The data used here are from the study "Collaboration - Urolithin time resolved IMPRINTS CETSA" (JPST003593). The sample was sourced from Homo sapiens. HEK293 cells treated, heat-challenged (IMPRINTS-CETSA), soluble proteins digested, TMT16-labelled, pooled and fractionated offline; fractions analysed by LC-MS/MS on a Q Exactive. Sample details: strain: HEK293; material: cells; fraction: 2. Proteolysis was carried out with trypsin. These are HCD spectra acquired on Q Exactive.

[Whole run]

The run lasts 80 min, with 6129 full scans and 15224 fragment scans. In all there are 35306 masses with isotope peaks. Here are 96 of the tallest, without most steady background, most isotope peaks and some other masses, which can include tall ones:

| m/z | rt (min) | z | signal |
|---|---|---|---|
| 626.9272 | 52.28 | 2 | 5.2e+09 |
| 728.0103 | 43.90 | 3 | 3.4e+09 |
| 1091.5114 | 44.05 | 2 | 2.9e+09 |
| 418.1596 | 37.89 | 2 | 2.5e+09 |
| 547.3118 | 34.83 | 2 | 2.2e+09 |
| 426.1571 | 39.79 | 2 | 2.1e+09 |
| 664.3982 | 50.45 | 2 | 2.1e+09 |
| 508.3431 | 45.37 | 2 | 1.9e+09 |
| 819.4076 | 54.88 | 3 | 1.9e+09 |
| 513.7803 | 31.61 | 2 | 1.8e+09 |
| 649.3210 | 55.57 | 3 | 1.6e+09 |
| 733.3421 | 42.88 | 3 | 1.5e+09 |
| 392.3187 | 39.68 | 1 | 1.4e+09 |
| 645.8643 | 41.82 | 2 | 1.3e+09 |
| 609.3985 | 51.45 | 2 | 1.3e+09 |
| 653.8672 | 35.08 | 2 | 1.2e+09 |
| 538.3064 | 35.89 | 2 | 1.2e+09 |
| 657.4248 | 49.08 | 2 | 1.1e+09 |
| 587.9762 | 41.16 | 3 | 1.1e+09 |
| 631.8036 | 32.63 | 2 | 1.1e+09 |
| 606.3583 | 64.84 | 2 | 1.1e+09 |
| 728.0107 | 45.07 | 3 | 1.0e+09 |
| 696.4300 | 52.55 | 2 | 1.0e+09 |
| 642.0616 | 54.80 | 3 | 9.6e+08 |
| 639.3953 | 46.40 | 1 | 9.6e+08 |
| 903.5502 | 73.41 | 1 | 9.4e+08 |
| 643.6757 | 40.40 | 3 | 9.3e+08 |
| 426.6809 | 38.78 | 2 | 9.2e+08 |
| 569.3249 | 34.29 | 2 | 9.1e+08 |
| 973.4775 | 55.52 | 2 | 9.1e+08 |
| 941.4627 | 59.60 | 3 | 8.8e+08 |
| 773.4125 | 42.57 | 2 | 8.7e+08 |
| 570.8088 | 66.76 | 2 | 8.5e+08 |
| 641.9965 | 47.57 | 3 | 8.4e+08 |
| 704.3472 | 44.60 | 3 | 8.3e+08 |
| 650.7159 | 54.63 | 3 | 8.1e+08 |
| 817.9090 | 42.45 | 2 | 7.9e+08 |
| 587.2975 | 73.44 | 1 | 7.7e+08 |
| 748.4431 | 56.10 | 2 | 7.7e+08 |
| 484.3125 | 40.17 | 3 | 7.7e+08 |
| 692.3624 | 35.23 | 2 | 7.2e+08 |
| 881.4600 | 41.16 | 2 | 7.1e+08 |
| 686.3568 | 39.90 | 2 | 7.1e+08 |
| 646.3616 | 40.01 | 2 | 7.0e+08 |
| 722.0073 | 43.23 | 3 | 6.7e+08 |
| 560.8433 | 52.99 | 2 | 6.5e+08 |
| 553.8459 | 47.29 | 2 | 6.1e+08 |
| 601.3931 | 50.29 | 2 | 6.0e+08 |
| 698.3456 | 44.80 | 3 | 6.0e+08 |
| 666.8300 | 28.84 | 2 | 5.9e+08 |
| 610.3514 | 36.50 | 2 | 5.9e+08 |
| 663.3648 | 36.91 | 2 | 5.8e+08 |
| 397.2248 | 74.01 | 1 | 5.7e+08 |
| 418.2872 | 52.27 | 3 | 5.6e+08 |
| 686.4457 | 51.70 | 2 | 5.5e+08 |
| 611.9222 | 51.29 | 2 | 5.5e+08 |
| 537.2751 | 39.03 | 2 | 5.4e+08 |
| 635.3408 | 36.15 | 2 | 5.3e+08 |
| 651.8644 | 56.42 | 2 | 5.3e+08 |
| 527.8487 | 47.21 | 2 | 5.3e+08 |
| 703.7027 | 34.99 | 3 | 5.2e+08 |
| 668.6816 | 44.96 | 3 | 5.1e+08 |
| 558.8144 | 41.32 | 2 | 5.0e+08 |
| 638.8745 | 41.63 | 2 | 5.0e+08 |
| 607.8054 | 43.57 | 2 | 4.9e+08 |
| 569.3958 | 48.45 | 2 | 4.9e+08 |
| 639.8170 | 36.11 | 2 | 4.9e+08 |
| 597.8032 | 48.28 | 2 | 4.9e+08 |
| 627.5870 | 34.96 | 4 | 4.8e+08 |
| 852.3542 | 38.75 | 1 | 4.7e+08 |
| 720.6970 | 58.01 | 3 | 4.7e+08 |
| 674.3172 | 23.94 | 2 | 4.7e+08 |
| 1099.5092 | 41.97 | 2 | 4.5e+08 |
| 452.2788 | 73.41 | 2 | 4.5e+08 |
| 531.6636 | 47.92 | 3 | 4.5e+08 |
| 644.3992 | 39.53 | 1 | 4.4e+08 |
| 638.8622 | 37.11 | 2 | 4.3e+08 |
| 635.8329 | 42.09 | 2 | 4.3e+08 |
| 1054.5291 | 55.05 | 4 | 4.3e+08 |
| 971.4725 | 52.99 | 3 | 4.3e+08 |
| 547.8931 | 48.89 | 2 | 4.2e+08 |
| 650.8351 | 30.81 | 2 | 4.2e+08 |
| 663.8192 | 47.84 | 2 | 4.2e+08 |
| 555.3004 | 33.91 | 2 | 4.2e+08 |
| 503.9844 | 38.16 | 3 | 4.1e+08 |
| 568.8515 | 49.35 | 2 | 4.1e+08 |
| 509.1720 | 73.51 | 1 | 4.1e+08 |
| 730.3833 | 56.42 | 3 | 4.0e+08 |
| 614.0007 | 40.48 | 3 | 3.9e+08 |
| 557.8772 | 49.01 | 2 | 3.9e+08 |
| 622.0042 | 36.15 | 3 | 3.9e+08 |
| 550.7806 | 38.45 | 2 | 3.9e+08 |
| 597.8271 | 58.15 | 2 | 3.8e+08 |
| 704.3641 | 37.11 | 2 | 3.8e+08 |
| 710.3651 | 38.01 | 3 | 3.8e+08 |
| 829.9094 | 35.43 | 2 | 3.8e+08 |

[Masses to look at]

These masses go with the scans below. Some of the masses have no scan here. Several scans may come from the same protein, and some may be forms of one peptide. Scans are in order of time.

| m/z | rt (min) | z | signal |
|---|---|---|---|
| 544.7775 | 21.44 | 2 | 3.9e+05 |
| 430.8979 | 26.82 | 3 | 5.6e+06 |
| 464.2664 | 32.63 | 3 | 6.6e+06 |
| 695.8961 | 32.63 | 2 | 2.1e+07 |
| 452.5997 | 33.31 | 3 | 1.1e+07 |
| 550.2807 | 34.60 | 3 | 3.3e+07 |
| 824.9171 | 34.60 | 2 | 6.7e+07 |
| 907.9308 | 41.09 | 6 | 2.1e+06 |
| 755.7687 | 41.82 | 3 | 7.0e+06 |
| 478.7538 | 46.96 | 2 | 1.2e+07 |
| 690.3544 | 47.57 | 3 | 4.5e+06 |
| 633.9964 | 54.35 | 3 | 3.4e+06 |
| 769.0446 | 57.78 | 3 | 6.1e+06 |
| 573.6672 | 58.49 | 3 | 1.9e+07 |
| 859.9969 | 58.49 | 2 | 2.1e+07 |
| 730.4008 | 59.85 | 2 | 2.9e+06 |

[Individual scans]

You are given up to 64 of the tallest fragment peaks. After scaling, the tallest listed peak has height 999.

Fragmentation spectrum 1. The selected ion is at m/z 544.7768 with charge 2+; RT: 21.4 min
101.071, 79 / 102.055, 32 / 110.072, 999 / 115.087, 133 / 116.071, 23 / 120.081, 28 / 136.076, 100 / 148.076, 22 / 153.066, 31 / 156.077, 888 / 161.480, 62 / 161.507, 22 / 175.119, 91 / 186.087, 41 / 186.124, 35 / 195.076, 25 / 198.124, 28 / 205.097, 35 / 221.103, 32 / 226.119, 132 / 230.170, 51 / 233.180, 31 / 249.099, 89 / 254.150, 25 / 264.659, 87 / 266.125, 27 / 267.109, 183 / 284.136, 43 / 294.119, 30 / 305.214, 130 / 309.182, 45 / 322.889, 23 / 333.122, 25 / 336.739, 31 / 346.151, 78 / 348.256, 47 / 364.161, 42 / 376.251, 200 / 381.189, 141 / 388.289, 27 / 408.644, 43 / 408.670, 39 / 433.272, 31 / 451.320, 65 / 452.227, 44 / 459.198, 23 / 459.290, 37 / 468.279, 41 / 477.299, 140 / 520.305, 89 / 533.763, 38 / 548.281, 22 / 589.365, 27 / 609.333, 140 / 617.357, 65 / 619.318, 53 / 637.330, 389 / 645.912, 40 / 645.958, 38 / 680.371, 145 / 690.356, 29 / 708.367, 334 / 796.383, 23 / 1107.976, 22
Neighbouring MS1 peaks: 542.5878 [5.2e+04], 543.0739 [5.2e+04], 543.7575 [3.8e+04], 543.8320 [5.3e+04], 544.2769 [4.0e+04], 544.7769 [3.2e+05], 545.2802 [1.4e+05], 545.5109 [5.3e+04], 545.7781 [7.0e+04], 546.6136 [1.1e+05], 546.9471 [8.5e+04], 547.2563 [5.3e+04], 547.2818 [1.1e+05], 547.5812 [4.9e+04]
Peak identities: 156.077 is y(1) +H, 284.136 is y(2) +Q, 381.189 is y(3) +P, 452.227 is y(4) +A, 376.251 is b(1) +[TMTpro]-A, 477.299 is b(2) +T, 637.330 is b(3) +C[Carbamidomethyl], 708.367 is b(4) +A, 266.125 is y(2)-H2O, 267.109 is y(2)-NH3, 364.161 is y(3)-NH3, 459.290 is b(2)-H2O, 619.318 is b(3)-H2O, 690.356 is b(4)-H2O, 348.256 is a(1), 609.333 is a(3), 680.371 is a(4), 198.124 is int(PQ-CO), 226.119 is int(PQ), 333.122 is int(TC[Carbamidomethyl]A), 101.071 is Imm-Q, 110.072 is Imm-H, 305.214 is cleaved tag
Candidate sequences: {"[TMTpro]-ATC[Carbamidomethyl]APQH": "secure, 99%"}
Source protein: Filamin-A (FLNA, P21333)

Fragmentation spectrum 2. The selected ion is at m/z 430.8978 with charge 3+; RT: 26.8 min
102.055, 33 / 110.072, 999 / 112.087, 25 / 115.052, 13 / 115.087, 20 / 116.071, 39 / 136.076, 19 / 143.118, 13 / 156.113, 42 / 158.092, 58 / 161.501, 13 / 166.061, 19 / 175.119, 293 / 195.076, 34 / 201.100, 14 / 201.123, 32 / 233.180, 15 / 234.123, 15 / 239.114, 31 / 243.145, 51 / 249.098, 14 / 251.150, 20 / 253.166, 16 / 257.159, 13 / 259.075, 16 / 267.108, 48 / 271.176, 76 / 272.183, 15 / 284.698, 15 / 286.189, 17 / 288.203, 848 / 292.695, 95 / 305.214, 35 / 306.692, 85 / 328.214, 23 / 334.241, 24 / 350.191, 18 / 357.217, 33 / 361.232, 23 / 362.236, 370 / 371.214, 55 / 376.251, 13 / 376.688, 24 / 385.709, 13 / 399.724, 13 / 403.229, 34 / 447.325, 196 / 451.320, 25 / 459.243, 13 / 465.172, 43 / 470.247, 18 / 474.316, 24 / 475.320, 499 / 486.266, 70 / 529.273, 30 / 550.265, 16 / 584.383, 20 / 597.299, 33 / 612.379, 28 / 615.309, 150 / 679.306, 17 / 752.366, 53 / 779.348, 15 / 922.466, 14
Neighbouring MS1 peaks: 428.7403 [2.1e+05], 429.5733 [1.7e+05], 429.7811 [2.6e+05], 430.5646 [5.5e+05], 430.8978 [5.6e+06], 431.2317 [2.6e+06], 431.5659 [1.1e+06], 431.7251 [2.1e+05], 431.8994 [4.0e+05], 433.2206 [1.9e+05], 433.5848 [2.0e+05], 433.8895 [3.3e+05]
Peak identities: 175.119 is y(1) +R, 288.203 is y(2) +I, 403.229 is y(3) +D, 550.265 is y(4) +M[Oxidation], 679.306 is y(5) +E, 362.236 is b(1) +[TMTpro]-G, 475.320 is b(2) +L, 612.379 is b(3) +H, 306.692 is b(3)++, 371.214 is b(4)++ +E, 158.092 is y(1)-NH3, 271.176 is y(2)-NH3, 486.266 is y(4)-CH4SO, 615.309 is y(5)-CH4SO, 752.366 is y(6)-CH4SO, 334.241 is a(1), 447.325 is a(2), 584.383 is a(3), 239.114 is int(HE-CO), 249.098 is int(HE-H2O), 251.150 is int(LH), 267.108 is int(HE), 102.055 is Imm-E, 110.072 is Imm-H, 112.087 is Imm-R-NH3, 305.214 is cleaved tag
Candidate sequences: {"[TMTpro]-GLHEM[Oxidation]DIR": "secure, 99%"}
Source protein: Filamin-A (FLNA, P21333)

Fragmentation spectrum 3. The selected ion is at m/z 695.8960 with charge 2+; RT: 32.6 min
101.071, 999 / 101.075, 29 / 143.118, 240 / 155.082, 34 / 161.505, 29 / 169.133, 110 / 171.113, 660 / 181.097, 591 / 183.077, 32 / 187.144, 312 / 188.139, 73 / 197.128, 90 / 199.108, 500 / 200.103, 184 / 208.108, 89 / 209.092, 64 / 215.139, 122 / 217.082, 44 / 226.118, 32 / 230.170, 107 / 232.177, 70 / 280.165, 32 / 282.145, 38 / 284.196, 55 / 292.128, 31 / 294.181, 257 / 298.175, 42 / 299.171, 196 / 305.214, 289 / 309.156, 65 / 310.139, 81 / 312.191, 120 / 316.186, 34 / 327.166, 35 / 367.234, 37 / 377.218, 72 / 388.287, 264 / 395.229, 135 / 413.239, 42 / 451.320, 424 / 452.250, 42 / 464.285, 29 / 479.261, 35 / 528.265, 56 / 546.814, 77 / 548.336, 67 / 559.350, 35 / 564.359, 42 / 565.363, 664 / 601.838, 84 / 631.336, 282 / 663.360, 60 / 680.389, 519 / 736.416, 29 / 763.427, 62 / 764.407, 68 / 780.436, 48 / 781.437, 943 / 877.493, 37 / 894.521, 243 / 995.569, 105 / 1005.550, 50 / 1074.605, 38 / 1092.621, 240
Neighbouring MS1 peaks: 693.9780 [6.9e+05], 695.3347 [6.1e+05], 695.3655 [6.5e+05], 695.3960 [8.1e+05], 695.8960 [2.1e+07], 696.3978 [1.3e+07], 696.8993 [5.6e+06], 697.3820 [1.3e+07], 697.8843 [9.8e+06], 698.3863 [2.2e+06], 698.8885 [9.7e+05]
Peak identities: 451.320 is y(1) +K[TMTpro], 565.363 is y(2) +N, 680.389 is y(3) +D, 781.437 is y(4) +T, 894.521 is y(5) +I, 995.569 is y(6) +T, 1092.621 is y(7) +P, 546.814 is y(7)++, 171.113 is b(2) +VA, 299.171 is b(3) +Q, 548.336 is y(2)-NH3, 663.360 is y(3)-NH3, 763.427 is y(4)-H2O, 764.407 is y(4)-NH3, 877.493 is y(5)-NH3, 1074.605 is y(7)-H2O, 601.838 is y(8)-H2O++, 282.145 is b(3)-NH3, 479.261 is b(5)-H2O, 143.118 is a(2), 181.097 is int(PT-H2O), 187.144 is int(TI-CO), 197.128 is int(TI-H2O), 199.108 is int(PT), 200.103 is int(AQ), 215.139 is int(TI), 217.082 is int(TD), 226.118 is int(QP), 294.181 is int(PTI-H2O), 298.175 is int(TIT-H2O), 309.156 is int(QPT-H2O), 312.191 is int(PTI), 316.186 is int(TIT), 327.166 is int(QPT), 413.239 is int(PTIT), 528.265 is int(PTITD), 101.071 is Imm-Q, 305.214 is cleaved tag
Candidate sequences: {"VAQPTITDNK[TMTpro]": "secure, 99%"}
Source protein: Filamin-A (FLNA, P21333)

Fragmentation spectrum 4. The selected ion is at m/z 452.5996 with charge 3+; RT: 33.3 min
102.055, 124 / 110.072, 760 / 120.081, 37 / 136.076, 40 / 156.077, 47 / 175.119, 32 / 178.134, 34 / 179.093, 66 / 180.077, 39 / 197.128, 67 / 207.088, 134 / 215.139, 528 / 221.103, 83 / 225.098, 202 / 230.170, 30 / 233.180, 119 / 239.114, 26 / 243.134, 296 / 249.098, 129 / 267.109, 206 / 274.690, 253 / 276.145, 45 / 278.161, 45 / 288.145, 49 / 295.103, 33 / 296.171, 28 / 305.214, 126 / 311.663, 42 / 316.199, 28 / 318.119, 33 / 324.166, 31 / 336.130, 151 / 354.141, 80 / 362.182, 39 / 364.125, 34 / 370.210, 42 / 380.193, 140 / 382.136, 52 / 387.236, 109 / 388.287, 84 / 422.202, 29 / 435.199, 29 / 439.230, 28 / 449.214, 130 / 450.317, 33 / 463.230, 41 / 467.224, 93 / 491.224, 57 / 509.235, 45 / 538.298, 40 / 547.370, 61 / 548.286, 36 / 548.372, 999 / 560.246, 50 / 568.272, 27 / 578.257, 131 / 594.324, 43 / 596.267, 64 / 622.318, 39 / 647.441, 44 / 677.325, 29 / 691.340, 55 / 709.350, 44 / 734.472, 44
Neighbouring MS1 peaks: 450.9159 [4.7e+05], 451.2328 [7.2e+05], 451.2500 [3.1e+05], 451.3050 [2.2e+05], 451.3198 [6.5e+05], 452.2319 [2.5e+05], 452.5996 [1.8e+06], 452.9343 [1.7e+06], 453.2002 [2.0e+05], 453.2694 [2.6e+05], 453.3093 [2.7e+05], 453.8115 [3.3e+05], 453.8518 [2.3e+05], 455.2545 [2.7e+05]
Peak identities: 548.372 is y(2) +PK[TMTpro], 274.690 is y(2)++, 647.441 is y(3) +V, 734.472 is y(4) +S, 243.134 is b(2) +LE, 622.318 is b(5) +IEH, 311.663 is b(5)++, 709.350 is b(6) +S, 691.340 is b(6)-H2O, 215.139 is a(2), 594.324 is a(5), 197.128 is int(VP), 207.088 is int(HS-H2O), 225.098 is int(HS), 239.114 is int(EH-CO), 249.098 is int(EH-H2O), 267.109 is int(EH), 324.166 is int(HSV), 336.130 is int(EHS-H2O), 354.141 is int(EHS), 362.182 is int(IEH-H2O), 380.193 is int(IEH), 467.224 is int(IEHS), 509.235 is int(EIEH), 102.055 is Imm-E, 110.072 is Imm-H, 305.214 is cleaved tag
Candidate sequences: {"LEIEHSVPK[TMTpro]": "probable, 90%"}
Source protein: Insulin-like growth factor 2 mRNA-binding protein 1 (IGF2BP1, Q9NZI8)

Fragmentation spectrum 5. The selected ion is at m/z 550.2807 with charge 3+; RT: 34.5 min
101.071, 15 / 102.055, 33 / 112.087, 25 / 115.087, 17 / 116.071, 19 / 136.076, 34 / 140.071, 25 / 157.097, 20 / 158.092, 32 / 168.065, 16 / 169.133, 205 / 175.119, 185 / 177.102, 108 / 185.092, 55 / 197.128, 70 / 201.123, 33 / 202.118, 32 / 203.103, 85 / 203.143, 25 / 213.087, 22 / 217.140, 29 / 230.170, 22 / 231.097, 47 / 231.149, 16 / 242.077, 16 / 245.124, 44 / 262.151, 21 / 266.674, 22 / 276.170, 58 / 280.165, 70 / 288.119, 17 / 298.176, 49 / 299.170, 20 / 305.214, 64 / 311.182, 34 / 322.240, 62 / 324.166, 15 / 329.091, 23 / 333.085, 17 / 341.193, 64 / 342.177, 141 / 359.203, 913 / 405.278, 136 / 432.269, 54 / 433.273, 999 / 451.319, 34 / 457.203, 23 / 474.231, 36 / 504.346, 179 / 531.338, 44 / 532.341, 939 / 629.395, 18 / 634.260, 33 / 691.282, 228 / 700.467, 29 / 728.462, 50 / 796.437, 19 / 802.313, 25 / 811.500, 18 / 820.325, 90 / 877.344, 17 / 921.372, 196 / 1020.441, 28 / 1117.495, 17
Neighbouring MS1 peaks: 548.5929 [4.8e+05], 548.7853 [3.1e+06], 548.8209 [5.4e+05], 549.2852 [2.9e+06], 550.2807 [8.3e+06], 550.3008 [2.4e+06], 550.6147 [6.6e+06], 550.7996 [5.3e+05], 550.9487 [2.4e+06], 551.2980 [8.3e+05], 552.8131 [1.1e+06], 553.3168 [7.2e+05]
Peak identities: 175.119 is y(1) +R, 262.151 is y(2) +S, 359.203 is y(3) +P, 474.231 is y(4) +D, 634.260 is y(5) +C[Carbamidomethyl], 691.282 is y(6) +G, 820.325 is y(7) +E, 921.372 is y(8) +T, 1020.441 is y(9) +V, 1117.495 is y(10) +P, 433.273 is b(1) +[TMTpro]-Q, 532.341 is b(2) +V, 629.395 is b(3) +P, 728.462 is b(4) +V, 158.092 is y(1)-NH3, 245.124 is y(2)-NH3, 341.193 is y(3)-H2O, 342.177 is y(3)-NH3, 457.203 is y(4)-NH3, 802.313 is y(7)-H2O, 811.500 is b(5)-H2O, 405.278 is a(1), 504.346 is a(2), 700.467 is a(4), 157.097 is int(PS-CO), 169.133 is int(VP-CO), 185.092 is int(PS), 197.128 is int(VP), 201.123 is int(VT), 203.103 is int(TE-CO), 213.087 is int(DP), 231.097 is int(TE), 280.165 is int(PVT-H2O), 288.119 is int(TEG), 298.176 is int(PVT), 333.085 is int(GC[Carbamidomethyl]D), 101.071 is Imm-Q, 102.055 is Imm-E, 112.087 is Imm-R-NH3, 305.214 is cleaved tag
Candidate sequences: {"[TMTpro]-QVPVTEGC[Carbamidomethyl]DPSR": "secure, 99%"}
Source protein: Filamin-A (FLNA, P21333)

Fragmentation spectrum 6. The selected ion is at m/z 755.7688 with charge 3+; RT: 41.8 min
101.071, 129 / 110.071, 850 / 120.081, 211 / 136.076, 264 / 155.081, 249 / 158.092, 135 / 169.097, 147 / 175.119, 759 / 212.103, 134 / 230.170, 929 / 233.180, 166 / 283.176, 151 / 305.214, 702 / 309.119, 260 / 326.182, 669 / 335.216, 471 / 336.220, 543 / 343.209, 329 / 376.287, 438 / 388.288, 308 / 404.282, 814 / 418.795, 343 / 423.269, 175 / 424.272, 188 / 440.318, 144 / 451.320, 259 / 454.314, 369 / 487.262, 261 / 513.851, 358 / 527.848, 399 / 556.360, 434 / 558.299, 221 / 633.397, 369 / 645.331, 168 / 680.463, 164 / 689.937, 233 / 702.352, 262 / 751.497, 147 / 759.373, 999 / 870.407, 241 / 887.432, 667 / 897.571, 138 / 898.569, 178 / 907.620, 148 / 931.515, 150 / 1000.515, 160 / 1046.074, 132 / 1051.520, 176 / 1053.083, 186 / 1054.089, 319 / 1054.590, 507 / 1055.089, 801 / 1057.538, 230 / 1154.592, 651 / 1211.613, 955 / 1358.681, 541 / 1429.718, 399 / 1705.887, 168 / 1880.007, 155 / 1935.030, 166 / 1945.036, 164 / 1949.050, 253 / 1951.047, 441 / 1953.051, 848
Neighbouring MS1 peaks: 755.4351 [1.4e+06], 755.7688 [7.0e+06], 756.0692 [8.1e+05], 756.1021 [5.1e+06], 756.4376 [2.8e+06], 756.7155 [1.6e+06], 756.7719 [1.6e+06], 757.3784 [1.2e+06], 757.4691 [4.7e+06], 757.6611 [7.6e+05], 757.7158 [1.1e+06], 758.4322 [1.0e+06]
Peak identities: 175.119 is y(1) +R, 343.209 is y(3) +PA, 487.262 is y(5) +GS, 558.299 is y(6) +A, 645.331 is y(7) +S, 702.352 is y(8) +G, 759.373 is y(9) +G, 887.432 is y(10) +Q, 1000.515 is y(11) +L, 1057.538 is y(12) +G, 1154.592 is y(13) +P, 1211.613 is y(14) +G, 1358.681 is y(15) +F, 1429.718 is y(16) +A, 931.515 is y(17)++ +K[TMTpro], 404.282 is b(1) +[TMTpro]-V, 418.795 is b(2)++ +K[TMTpro], 907.620 is b(3) +A, 454.314 is b(3)++, 527.848 is b(4)++ +F, 556.360 is b(5)++ +G, 633.397 is b(7)++ +PG, 689.937 is b(8)++ +L, 158.092 is y(1)-NH3, 326.182 is y(3)-NH3, 870.407 is y(10)-NH3, 376.287 is a(1), 155.081 is int(GP), 169.097 is int(PA), 212.103 is int(GPG), 101.071 is Imm-Q, 120.081 is Imm-F, 305.214 is cleaved tag
Candidate sequences: {"[TMTpro]-VK[TMTpro]AFGPGLQGGSAGSPAR": "secure, 99%"}
Source protein: Filamin-A (FLNA, P21333)

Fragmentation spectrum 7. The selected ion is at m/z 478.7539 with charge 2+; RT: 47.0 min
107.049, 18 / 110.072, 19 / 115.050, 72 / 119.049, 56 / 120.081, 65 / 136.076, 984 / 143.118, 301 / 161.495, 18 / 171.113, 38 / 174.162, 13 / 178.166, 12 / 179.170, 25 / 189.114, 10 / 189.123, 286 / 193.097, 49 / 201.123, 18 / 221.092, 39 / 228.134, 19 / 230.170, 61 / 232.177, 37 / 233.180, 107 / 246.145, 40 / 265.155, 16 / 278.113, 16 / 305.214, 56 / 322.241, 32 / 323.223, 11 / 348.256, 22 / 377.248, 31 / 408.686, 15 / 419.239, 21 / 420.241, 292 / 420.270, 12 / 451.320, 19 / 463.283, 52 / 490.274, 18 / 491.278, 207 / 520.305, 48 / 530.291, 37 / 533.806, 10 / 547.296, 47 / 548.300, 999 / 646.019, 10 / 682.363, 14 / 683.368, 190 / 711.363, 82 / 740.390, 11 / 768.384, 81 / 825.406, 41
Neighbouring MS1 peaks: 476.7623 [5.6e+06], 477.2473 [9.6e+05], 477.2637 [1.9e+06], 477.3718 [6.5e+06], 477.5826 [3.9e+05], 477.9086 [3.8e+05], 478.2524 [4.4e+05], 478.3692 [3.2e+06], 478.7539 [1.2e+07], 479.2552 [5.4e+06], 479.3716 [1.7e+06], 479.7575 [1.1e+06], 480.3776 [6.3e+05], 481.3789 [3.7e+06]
Peak identities: 189.123 is y(2) +GI, 246.145 is y(3) +G, 420.241 is b(1) +[TMTpro]-D, 491.278 is b(2) +A, 548.300 is b(3) +G, 711.363 is b(4) +Y, 768.384 is b(5) +G, 825.406 is b(6) +G, 171.113 is y(2)-H2O, 228.134 is y(3)-H2O, 530.291 is b(3)-H2O, 463.283 is a(2), 520.305 is a(3), 683.368 is a(4), 740.390 is a(5), 115.050 is int(GG), 193.097 is int(GY-CO), 221.092 is int(GY), 278.113 is int(GYG), 136.076 is Imm-Y, 305.214 is cleaved tag
Candidate sequences: {"[TMTpro]-DAGYGGI": "uncertain, 50%", "[TMTpro]-DAGYGGL": "uncertain, 50%"}
Leucine and isoleucine cannot be told apart here.
Source protein: Filamin-A (FLNA, P21333) (or a close relative)

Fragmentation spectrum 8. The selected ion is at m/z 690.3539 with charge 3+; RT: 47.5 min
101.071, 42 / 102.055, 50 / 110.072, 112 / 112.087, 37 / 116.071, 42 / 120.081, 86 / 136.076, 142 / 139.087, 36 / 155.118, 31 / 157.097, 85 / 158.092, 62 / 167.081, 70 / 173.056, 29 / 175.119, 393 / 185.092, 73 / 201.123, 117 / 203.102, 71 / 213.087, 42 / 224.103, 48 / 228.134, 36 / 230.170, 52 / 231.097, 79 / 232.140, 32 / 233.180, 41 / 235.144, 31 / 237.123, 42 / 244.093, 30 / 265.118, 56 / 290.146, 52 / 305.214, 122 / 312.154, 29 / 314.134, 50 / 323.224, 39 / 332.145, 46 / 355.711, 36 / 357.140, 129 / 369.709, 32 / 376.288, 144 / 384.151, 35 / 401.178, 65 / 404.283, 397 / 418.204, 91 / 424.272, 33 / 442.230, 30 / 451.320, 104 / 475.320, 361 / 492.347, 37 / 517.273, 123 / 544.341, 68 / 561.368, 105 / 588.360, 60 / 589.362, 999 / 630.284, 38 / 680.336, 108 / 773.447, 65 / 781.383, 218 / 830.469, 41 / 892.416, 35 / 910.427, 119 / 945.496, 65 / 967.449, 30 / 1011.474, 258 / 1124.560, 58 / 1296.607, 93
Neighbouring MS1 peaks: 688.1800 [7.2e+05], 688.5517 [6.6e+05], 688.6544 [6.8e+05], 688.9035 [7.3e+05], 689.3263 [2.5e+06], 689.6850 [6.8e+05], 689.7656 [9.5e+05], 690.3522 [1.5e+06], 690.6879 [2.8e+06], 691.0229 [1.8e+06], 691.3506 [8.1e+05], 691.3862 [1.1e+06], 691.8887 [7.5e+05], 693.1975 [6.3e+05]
Peak identities: 175.119 is y(1) +R, 290.146 is y(2) +D, 418.204 is y(3) +Q, 517.273 is y(4) +V, 680.336 is y(5) +Y, 781.383 is y(6) +T, 910.427 is y(7) +E, 1011.474 is y(8) +T, 1124.560 is y(9) +L, 1296.607 is y(11) +GN[Deamidated], 404.283 is b(1) +[TMTpro]-V, 475.320 is b(2) +A, 589.362 is b(3) +N, 773.447 is b(5) +PS, 830.469 is b(6) +G, 945.496 is b(7) +N[Deamidated], 158.092 is y(1)-NH3, 401.178 is y(3)-NH3, 892.416 is y(7)-H2O, 376.288 is a(1), 561.368 is a(3), 157.097 is int(PS-CO), 167.081 is int(PS-H2O), 173.056 is int(GN[Deamidated]), 185.092 is int(PS), 203.102 is int(TE-CO), 213.087 is int(TE-H2O), 228.134 is int(VQ), 231.097 is int(TE), 237.123 is int(TY-CO), 244.093 is int(QD), 265.118 is int(TY), 314.134 is int(TET-H2O), 332.145 is int(TET), 357.140 is int(PSGN[Deamidated]), 101.071 is Imm-Q, 102.055 is Imm-E, 112.087 is Imm-R-NH3, 136.076 is Imm-Y, 305.214 is cleaved tag
Candidate sequences: {"[TMTpro]-VANPSGN[Deamidated]LTETYVQDR": "secure, 99%"}
Source protein: Filamin-A (FLNA, P21333)

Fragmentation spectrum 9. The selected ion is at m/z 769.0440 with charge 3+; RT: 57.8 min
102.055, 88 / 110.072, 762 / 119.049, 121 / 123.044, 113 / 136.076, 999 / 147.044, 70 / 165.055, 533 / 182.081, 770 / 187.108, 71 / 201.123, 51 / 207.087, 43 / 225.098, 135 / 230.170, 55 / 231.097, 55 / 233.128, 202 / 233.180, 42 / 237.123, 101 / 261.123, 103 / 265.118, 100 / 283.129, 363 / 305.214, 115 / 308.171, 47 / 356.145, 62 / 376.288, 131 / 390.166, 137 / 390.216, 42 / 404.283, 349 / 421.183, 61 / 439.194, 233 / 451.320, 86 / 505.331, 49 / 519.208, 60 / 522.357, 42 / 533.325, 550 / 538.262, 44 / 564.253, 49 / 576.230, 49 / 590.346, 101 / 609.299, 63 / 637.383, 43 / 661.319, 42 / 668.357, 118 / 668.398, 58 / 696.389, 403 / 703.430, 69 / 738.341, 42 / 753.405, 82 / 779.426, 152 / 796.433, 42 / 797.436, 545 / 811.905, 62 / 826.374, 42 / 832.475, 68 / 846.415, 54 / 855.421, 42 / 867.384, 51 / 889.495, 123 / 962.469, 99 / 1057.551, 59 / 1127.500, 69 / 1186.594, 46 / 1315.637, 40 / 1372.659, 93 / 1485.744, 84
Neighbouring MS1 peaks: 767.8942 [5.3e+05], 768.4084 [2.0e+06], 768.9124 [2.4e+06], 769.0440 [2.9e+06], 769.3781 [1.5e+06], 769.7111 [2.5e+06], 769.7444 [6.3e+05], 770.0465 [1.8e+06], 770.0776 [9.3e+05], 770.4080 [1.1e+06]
Peak identities: 182.081 is y(1) +Y, 283.129 is y(2) +T, 404.283 is b(1) +[TMTpro]-V, 533.325 is b(2) +E, 696.389 is b(3) +Y, 797.436 is b(4) +T, 1057.551 is b(6) +PY, 1186.594 is b(7) +E, 1315.637 is b(8) +E, 1372.659 is b(9) +G, 1485.744 is b(10) +L, 811.905 is b(11)++ +H, 855.421 is b(12)++ +S, 962.469 is b(14)++ +VD, 265.118 is y(2)-H2O, 779.426 is b(4)-H2O, 846.415 is b(12)-H2O++, 376.288 is a(1), 505.331 is a(2), 668.398 is a(3), 187.108 is int(SV), 201.123 is int(VT), 207.087 is int(HS-H2O), 225.098 is int(HS), 233.128 is int(PY-CO), 261.123 is int(PY), 308.171 is int(GLH), 390.166 is int(PYE), 439.194 is int(HSVD), 519.208 is int(PYEE), 576.230 is int(PYEEG), 102.055 is Imm-E, 110.072 is Imm-H, 136.076 is Imm-Y, 305.214 is cleaved tag
Candidate sequences: {"[TMTpro]-VEYTPYEEGLHSVDVTY": "secure, 99%"}
Source protein: Filamin-A (FLNA, P21333)

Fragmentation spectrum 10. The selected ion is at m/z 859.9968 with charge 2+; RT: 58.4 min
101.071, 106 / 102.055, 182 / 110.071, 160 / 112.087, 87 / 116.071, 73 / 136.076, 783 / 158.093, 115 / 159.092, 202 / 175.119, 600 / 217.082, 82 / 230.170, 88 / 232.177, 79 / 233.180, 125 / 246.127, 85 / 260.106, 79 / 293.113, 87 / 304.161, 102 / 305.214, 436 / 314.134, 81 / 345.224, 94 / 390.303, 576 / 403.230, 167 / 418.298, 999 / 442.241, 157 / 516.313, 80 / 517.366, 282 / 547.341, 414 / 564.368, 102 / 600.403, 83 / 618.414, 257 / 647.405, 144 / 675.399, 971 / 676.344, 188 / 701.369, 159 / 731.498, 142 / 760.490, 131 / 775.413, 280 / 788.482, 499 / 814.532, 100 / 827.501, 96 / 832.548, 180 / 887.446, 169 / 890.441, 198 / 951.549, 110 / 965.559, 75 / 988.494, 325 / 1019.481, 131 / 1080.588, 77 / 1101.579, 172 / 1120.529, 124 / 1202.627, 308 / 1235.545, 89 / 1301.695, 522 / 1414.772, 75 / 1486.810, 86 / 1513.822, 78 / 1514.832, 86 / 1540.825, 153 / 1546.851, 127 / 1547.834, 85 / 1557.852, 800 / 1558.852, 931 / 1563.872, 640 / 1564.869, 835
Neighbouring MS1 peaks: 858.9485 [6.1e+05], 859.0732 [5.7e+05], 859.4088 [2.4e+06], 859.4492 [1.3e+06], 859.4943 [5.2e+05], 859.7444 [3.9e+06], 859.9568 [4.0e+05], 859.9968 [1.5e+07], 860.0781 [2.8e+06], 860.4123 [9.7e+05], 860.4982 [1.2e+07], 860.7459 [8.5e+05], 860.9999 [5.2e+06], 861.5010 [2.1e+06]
Peak identities: 175.119 is y(1) +R, 345.224 is y(3) +IG, 701.369 is y(7), 887.446 is y(8) +W, 988.494 is y(9) +T, 1101.579 is y(10) +I, 1202.627 is y(11) +T, 1301.695 is y(12) +V, 418.298 is b(1) +[TMTpro]-I, 517.366 is b(2) +V, 618.414 is b(3) +T, 731.498 is b(4) +I, 832.548 is b(5) +T, 158.093 is y(1)-NH3, 442.241 is y(4)-NH3, 600.403 is b(3)-H2O, 814.532 is b(5)-H2O, 390.303 is a(1), 101.071 is Imm-Q, 112.087 is Imm-R-NH3, 159.092 is Imm-W, 305.214 is cleaved tag
Candidate sequences: {"[TMTpro]-IVTITWGGQNIGR": "secure, 99%"}
Source protein: Filamin-A (FLNA, P21333)

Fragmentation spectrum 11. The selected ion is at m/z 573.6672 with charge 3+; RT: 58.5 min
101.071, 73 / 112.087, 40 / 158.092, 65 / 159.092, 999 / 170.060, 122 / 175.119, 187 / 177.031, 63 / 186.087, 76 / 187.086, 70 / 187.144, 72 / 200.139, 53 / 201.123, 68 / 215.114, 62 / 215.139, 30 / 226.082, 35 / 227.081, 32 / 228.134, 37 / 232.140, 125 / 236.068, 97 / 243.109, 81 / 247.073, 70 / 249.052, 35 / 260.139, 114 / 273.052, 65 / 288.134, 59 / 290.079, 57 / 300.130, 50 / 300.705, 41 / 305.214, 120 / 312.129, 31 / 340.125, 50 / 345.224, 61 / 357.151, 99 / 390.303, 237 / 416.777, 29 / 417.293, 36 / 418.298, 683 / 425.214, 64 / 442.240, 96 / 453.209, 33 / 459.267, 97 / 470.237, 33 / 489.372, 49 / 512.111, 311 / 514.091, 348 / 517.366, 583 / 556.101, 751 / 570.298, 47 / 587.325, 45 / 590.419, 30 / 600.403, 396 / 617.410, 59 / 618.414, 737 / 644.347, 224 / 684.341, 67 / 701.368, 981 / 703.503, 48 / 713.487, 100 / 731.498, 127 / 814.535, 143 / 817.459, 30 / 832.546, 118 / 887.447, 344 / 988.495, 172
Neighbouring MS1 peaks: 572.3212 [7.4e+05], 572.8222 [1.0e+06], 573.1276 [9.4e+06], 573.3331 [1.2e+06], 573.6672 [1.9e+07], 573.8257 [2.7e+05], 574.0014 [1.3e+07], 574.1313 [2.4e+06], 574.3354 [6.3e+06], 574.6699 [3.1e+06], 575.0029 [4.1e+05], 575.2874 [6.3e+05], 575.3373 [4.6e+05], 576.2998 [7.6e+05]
The same neutral mass as scan 10, in a different charge state and at about the same time. Shared peaks include scan 10's b(3), b(4), b(5), y(1), y(3), y(7), y(8) and y(9).
Peak identities: 175.119 is y(1) +R, 232.140 is y(2) +G, 345.224 is y(3) +I, 459.267 is y(4) +N, 587.325 is y(5) +Q, 644.347 is y(6) +G, 701.368 is y(7) +G, 887.447 is y(8) +W, 988.495 is y(9) +T, 418.298 is b(1) +[TMTpro]-I, 517.366 is b(2) +V, 618.414 is b(3) +T, 731.498 is b(4) +I, 832.546 is b(5) +T, 158.092 is y(1)-NH3, 215.114 is y(2)-NH3, 442.240 is y(4)-NH3, 570.298 is y(5)-NH3, 684.341 is y(7)-NH3, 600.403 is b(3)-H2O, 713.487 is b(4)-H2O, 814.535 is b(5)-H2O, 390.303 is a(1), 489.372 is a(2), 590.419 is a(3), 703.503 is a(4), 186.087 is int(GQ), 187.144 is int(TI-CO), 200.139 is int(NI-CO), 201.123 is int(VT), 215.139 is int(TI), 228.134 is int(NI), 243.109 is int(QN), 260.139 is int(TW-CO), 288.134 is int(TW), 300.130 is int(GQN), 357.151 is int(GGQN), 101.071 is Imm-Q, 112.087 is Imm-R-NH3, 159.092 is Imm-W, 305.214 is cleaved tag
Candidate sequences: {"[TMTpro]-IVTITWGGQNIGR": "secure, 99%"}
Source protein: Filamin-A (FLNA, P21333)

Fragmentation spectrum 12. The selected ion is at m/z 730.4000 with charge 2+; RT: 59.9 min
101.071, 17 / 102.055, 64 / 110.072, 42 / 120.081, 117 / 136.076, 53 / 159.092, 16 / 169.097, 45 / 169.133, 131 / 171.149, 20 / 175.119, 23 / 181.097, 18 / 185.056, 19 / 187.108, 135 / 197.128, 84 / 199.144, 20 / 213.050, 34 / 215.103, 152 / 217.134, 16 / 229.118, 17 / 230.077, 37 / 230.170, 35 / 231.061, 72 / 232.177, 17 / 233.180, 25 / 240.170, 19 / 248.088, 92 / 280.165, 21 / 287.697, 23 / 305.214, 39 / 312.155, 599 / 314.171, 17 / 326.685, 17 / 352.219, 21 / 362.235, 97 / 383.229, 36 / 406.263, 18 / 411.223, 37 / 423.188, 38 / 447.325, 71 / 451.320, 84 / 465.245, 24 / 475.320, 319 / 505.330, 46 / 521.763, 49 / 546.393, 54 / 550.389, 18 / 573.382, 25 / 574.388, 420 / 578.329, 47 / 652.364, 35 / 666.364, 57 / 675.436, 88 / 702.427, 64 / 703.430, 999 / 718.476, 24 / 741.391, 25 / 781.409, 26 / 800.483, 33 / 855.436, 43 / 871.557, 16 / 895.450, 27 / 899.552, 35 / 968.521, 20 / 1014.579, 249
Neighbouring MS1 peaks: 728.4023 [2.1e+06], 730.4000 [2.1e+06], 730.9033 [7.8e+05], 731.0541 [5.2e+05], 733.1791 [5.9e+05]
Peak identities: 248.088 is y(2) +DN, 362.235 is b(1) +[TMTpro]-G, 475.320 is b(2) +L, 574.388 is b(3) +V, 703.430 is b(4) +E, 800.483 is b(5) +P, 899.552 is b(6) +V, 1014.579 is b(7) +D, 230.077 is y(2)-H2O, 231.061 is y(2)-NH3, 447.325 is a(2), 546.393 is a(3), 675.436 is a(4), 871.557 is a(6), 169.133 is int(PV-CO), 171.149 is int(VV-CO), 187.108 is int(VD-CO), 197.128 is int(PV), 199.144 is int(VV), 215.103 is int(VD), 229.118 is int(VE), 312.155 is int(PVD), 314.171 is int(VDV), 411.223 is int(PVDV), 102.055 is Imm-E, 305.214 is cleaved tag
Candidate sequences: {"[TMTpro]-GLVEPVDVVDN": "secure, 99%"}
Source protein: Filamin-A (FLNA, P21333)

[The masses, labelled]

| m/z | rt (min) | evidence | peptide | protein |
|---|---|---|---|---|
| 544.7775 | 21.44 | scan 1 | [TMTpro]-ATC[Carbamidomethyl]APQH | FLNA |
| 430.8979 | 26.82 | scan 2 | [TMTpro]-GLHEM[Oxidation]DIR | FLNA |
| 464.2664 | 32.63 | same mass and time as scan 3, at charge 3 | VAQPTITDNK[TMTpro] | FLNA |
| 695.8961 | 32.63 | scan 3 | VAQPTITDNK[TMTpro] | FLNA |
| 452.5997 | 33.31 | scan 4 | LEIEHSVPK[TMTpro] | IGF2BP1 |
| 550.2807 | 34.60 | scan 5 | [TMTpro]-QVPVTEGC[Carbamidomethyl]DPSR | FLNA |
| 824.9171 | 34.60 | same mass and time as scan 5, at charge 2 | [TMTpro]-QVPVTEGC[Carbamidomethyl]DPSR | FLNA |
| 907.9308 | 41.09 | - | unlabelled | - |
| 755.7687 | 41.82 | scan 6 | [TMTpro]-VK[TMTpro]AFGPGLQGGSAGSPAR | FLNA |
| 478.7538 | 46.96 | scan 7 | [TMTpro]-DAGYGGI (I or L uncertain) | FLNA (or a close relative) |
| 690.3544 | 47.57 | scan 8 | [TMTpro]-VANPSGN[Deamidated]LTETYVQDR | FLNA |
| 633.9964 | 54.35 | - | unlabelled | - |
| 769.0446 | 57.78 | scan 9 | [TMTpro]-VEYTPYEEGLHSVDVTY | FLNA |
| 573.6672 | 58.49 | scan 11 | [TMTpro]-IVTITWGGQNIGR | FLNA |
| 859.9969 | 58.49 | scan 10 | [TMTpro]-IVTITWGGQNIGR | FLNA |
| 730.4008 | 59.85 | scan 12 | [TMTpro]-GLVEPVDVVDN | FLNA |

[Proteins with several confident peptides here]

- Scans 1, 2, 3, 5, 6, 7, 8, 9, 10, 11 and 12: 10 peptides of Filamin-A (FLNA, P21333). These scans cover residues 551-563, 1070-1087, 1297-1312, 1319-1335, 1346-1357, 1492-1502, 1815-1824, 1838-1845, 2074-2080 and 2541-2547 of its 2647 residues. 1 of the peptides could also come from a close relative.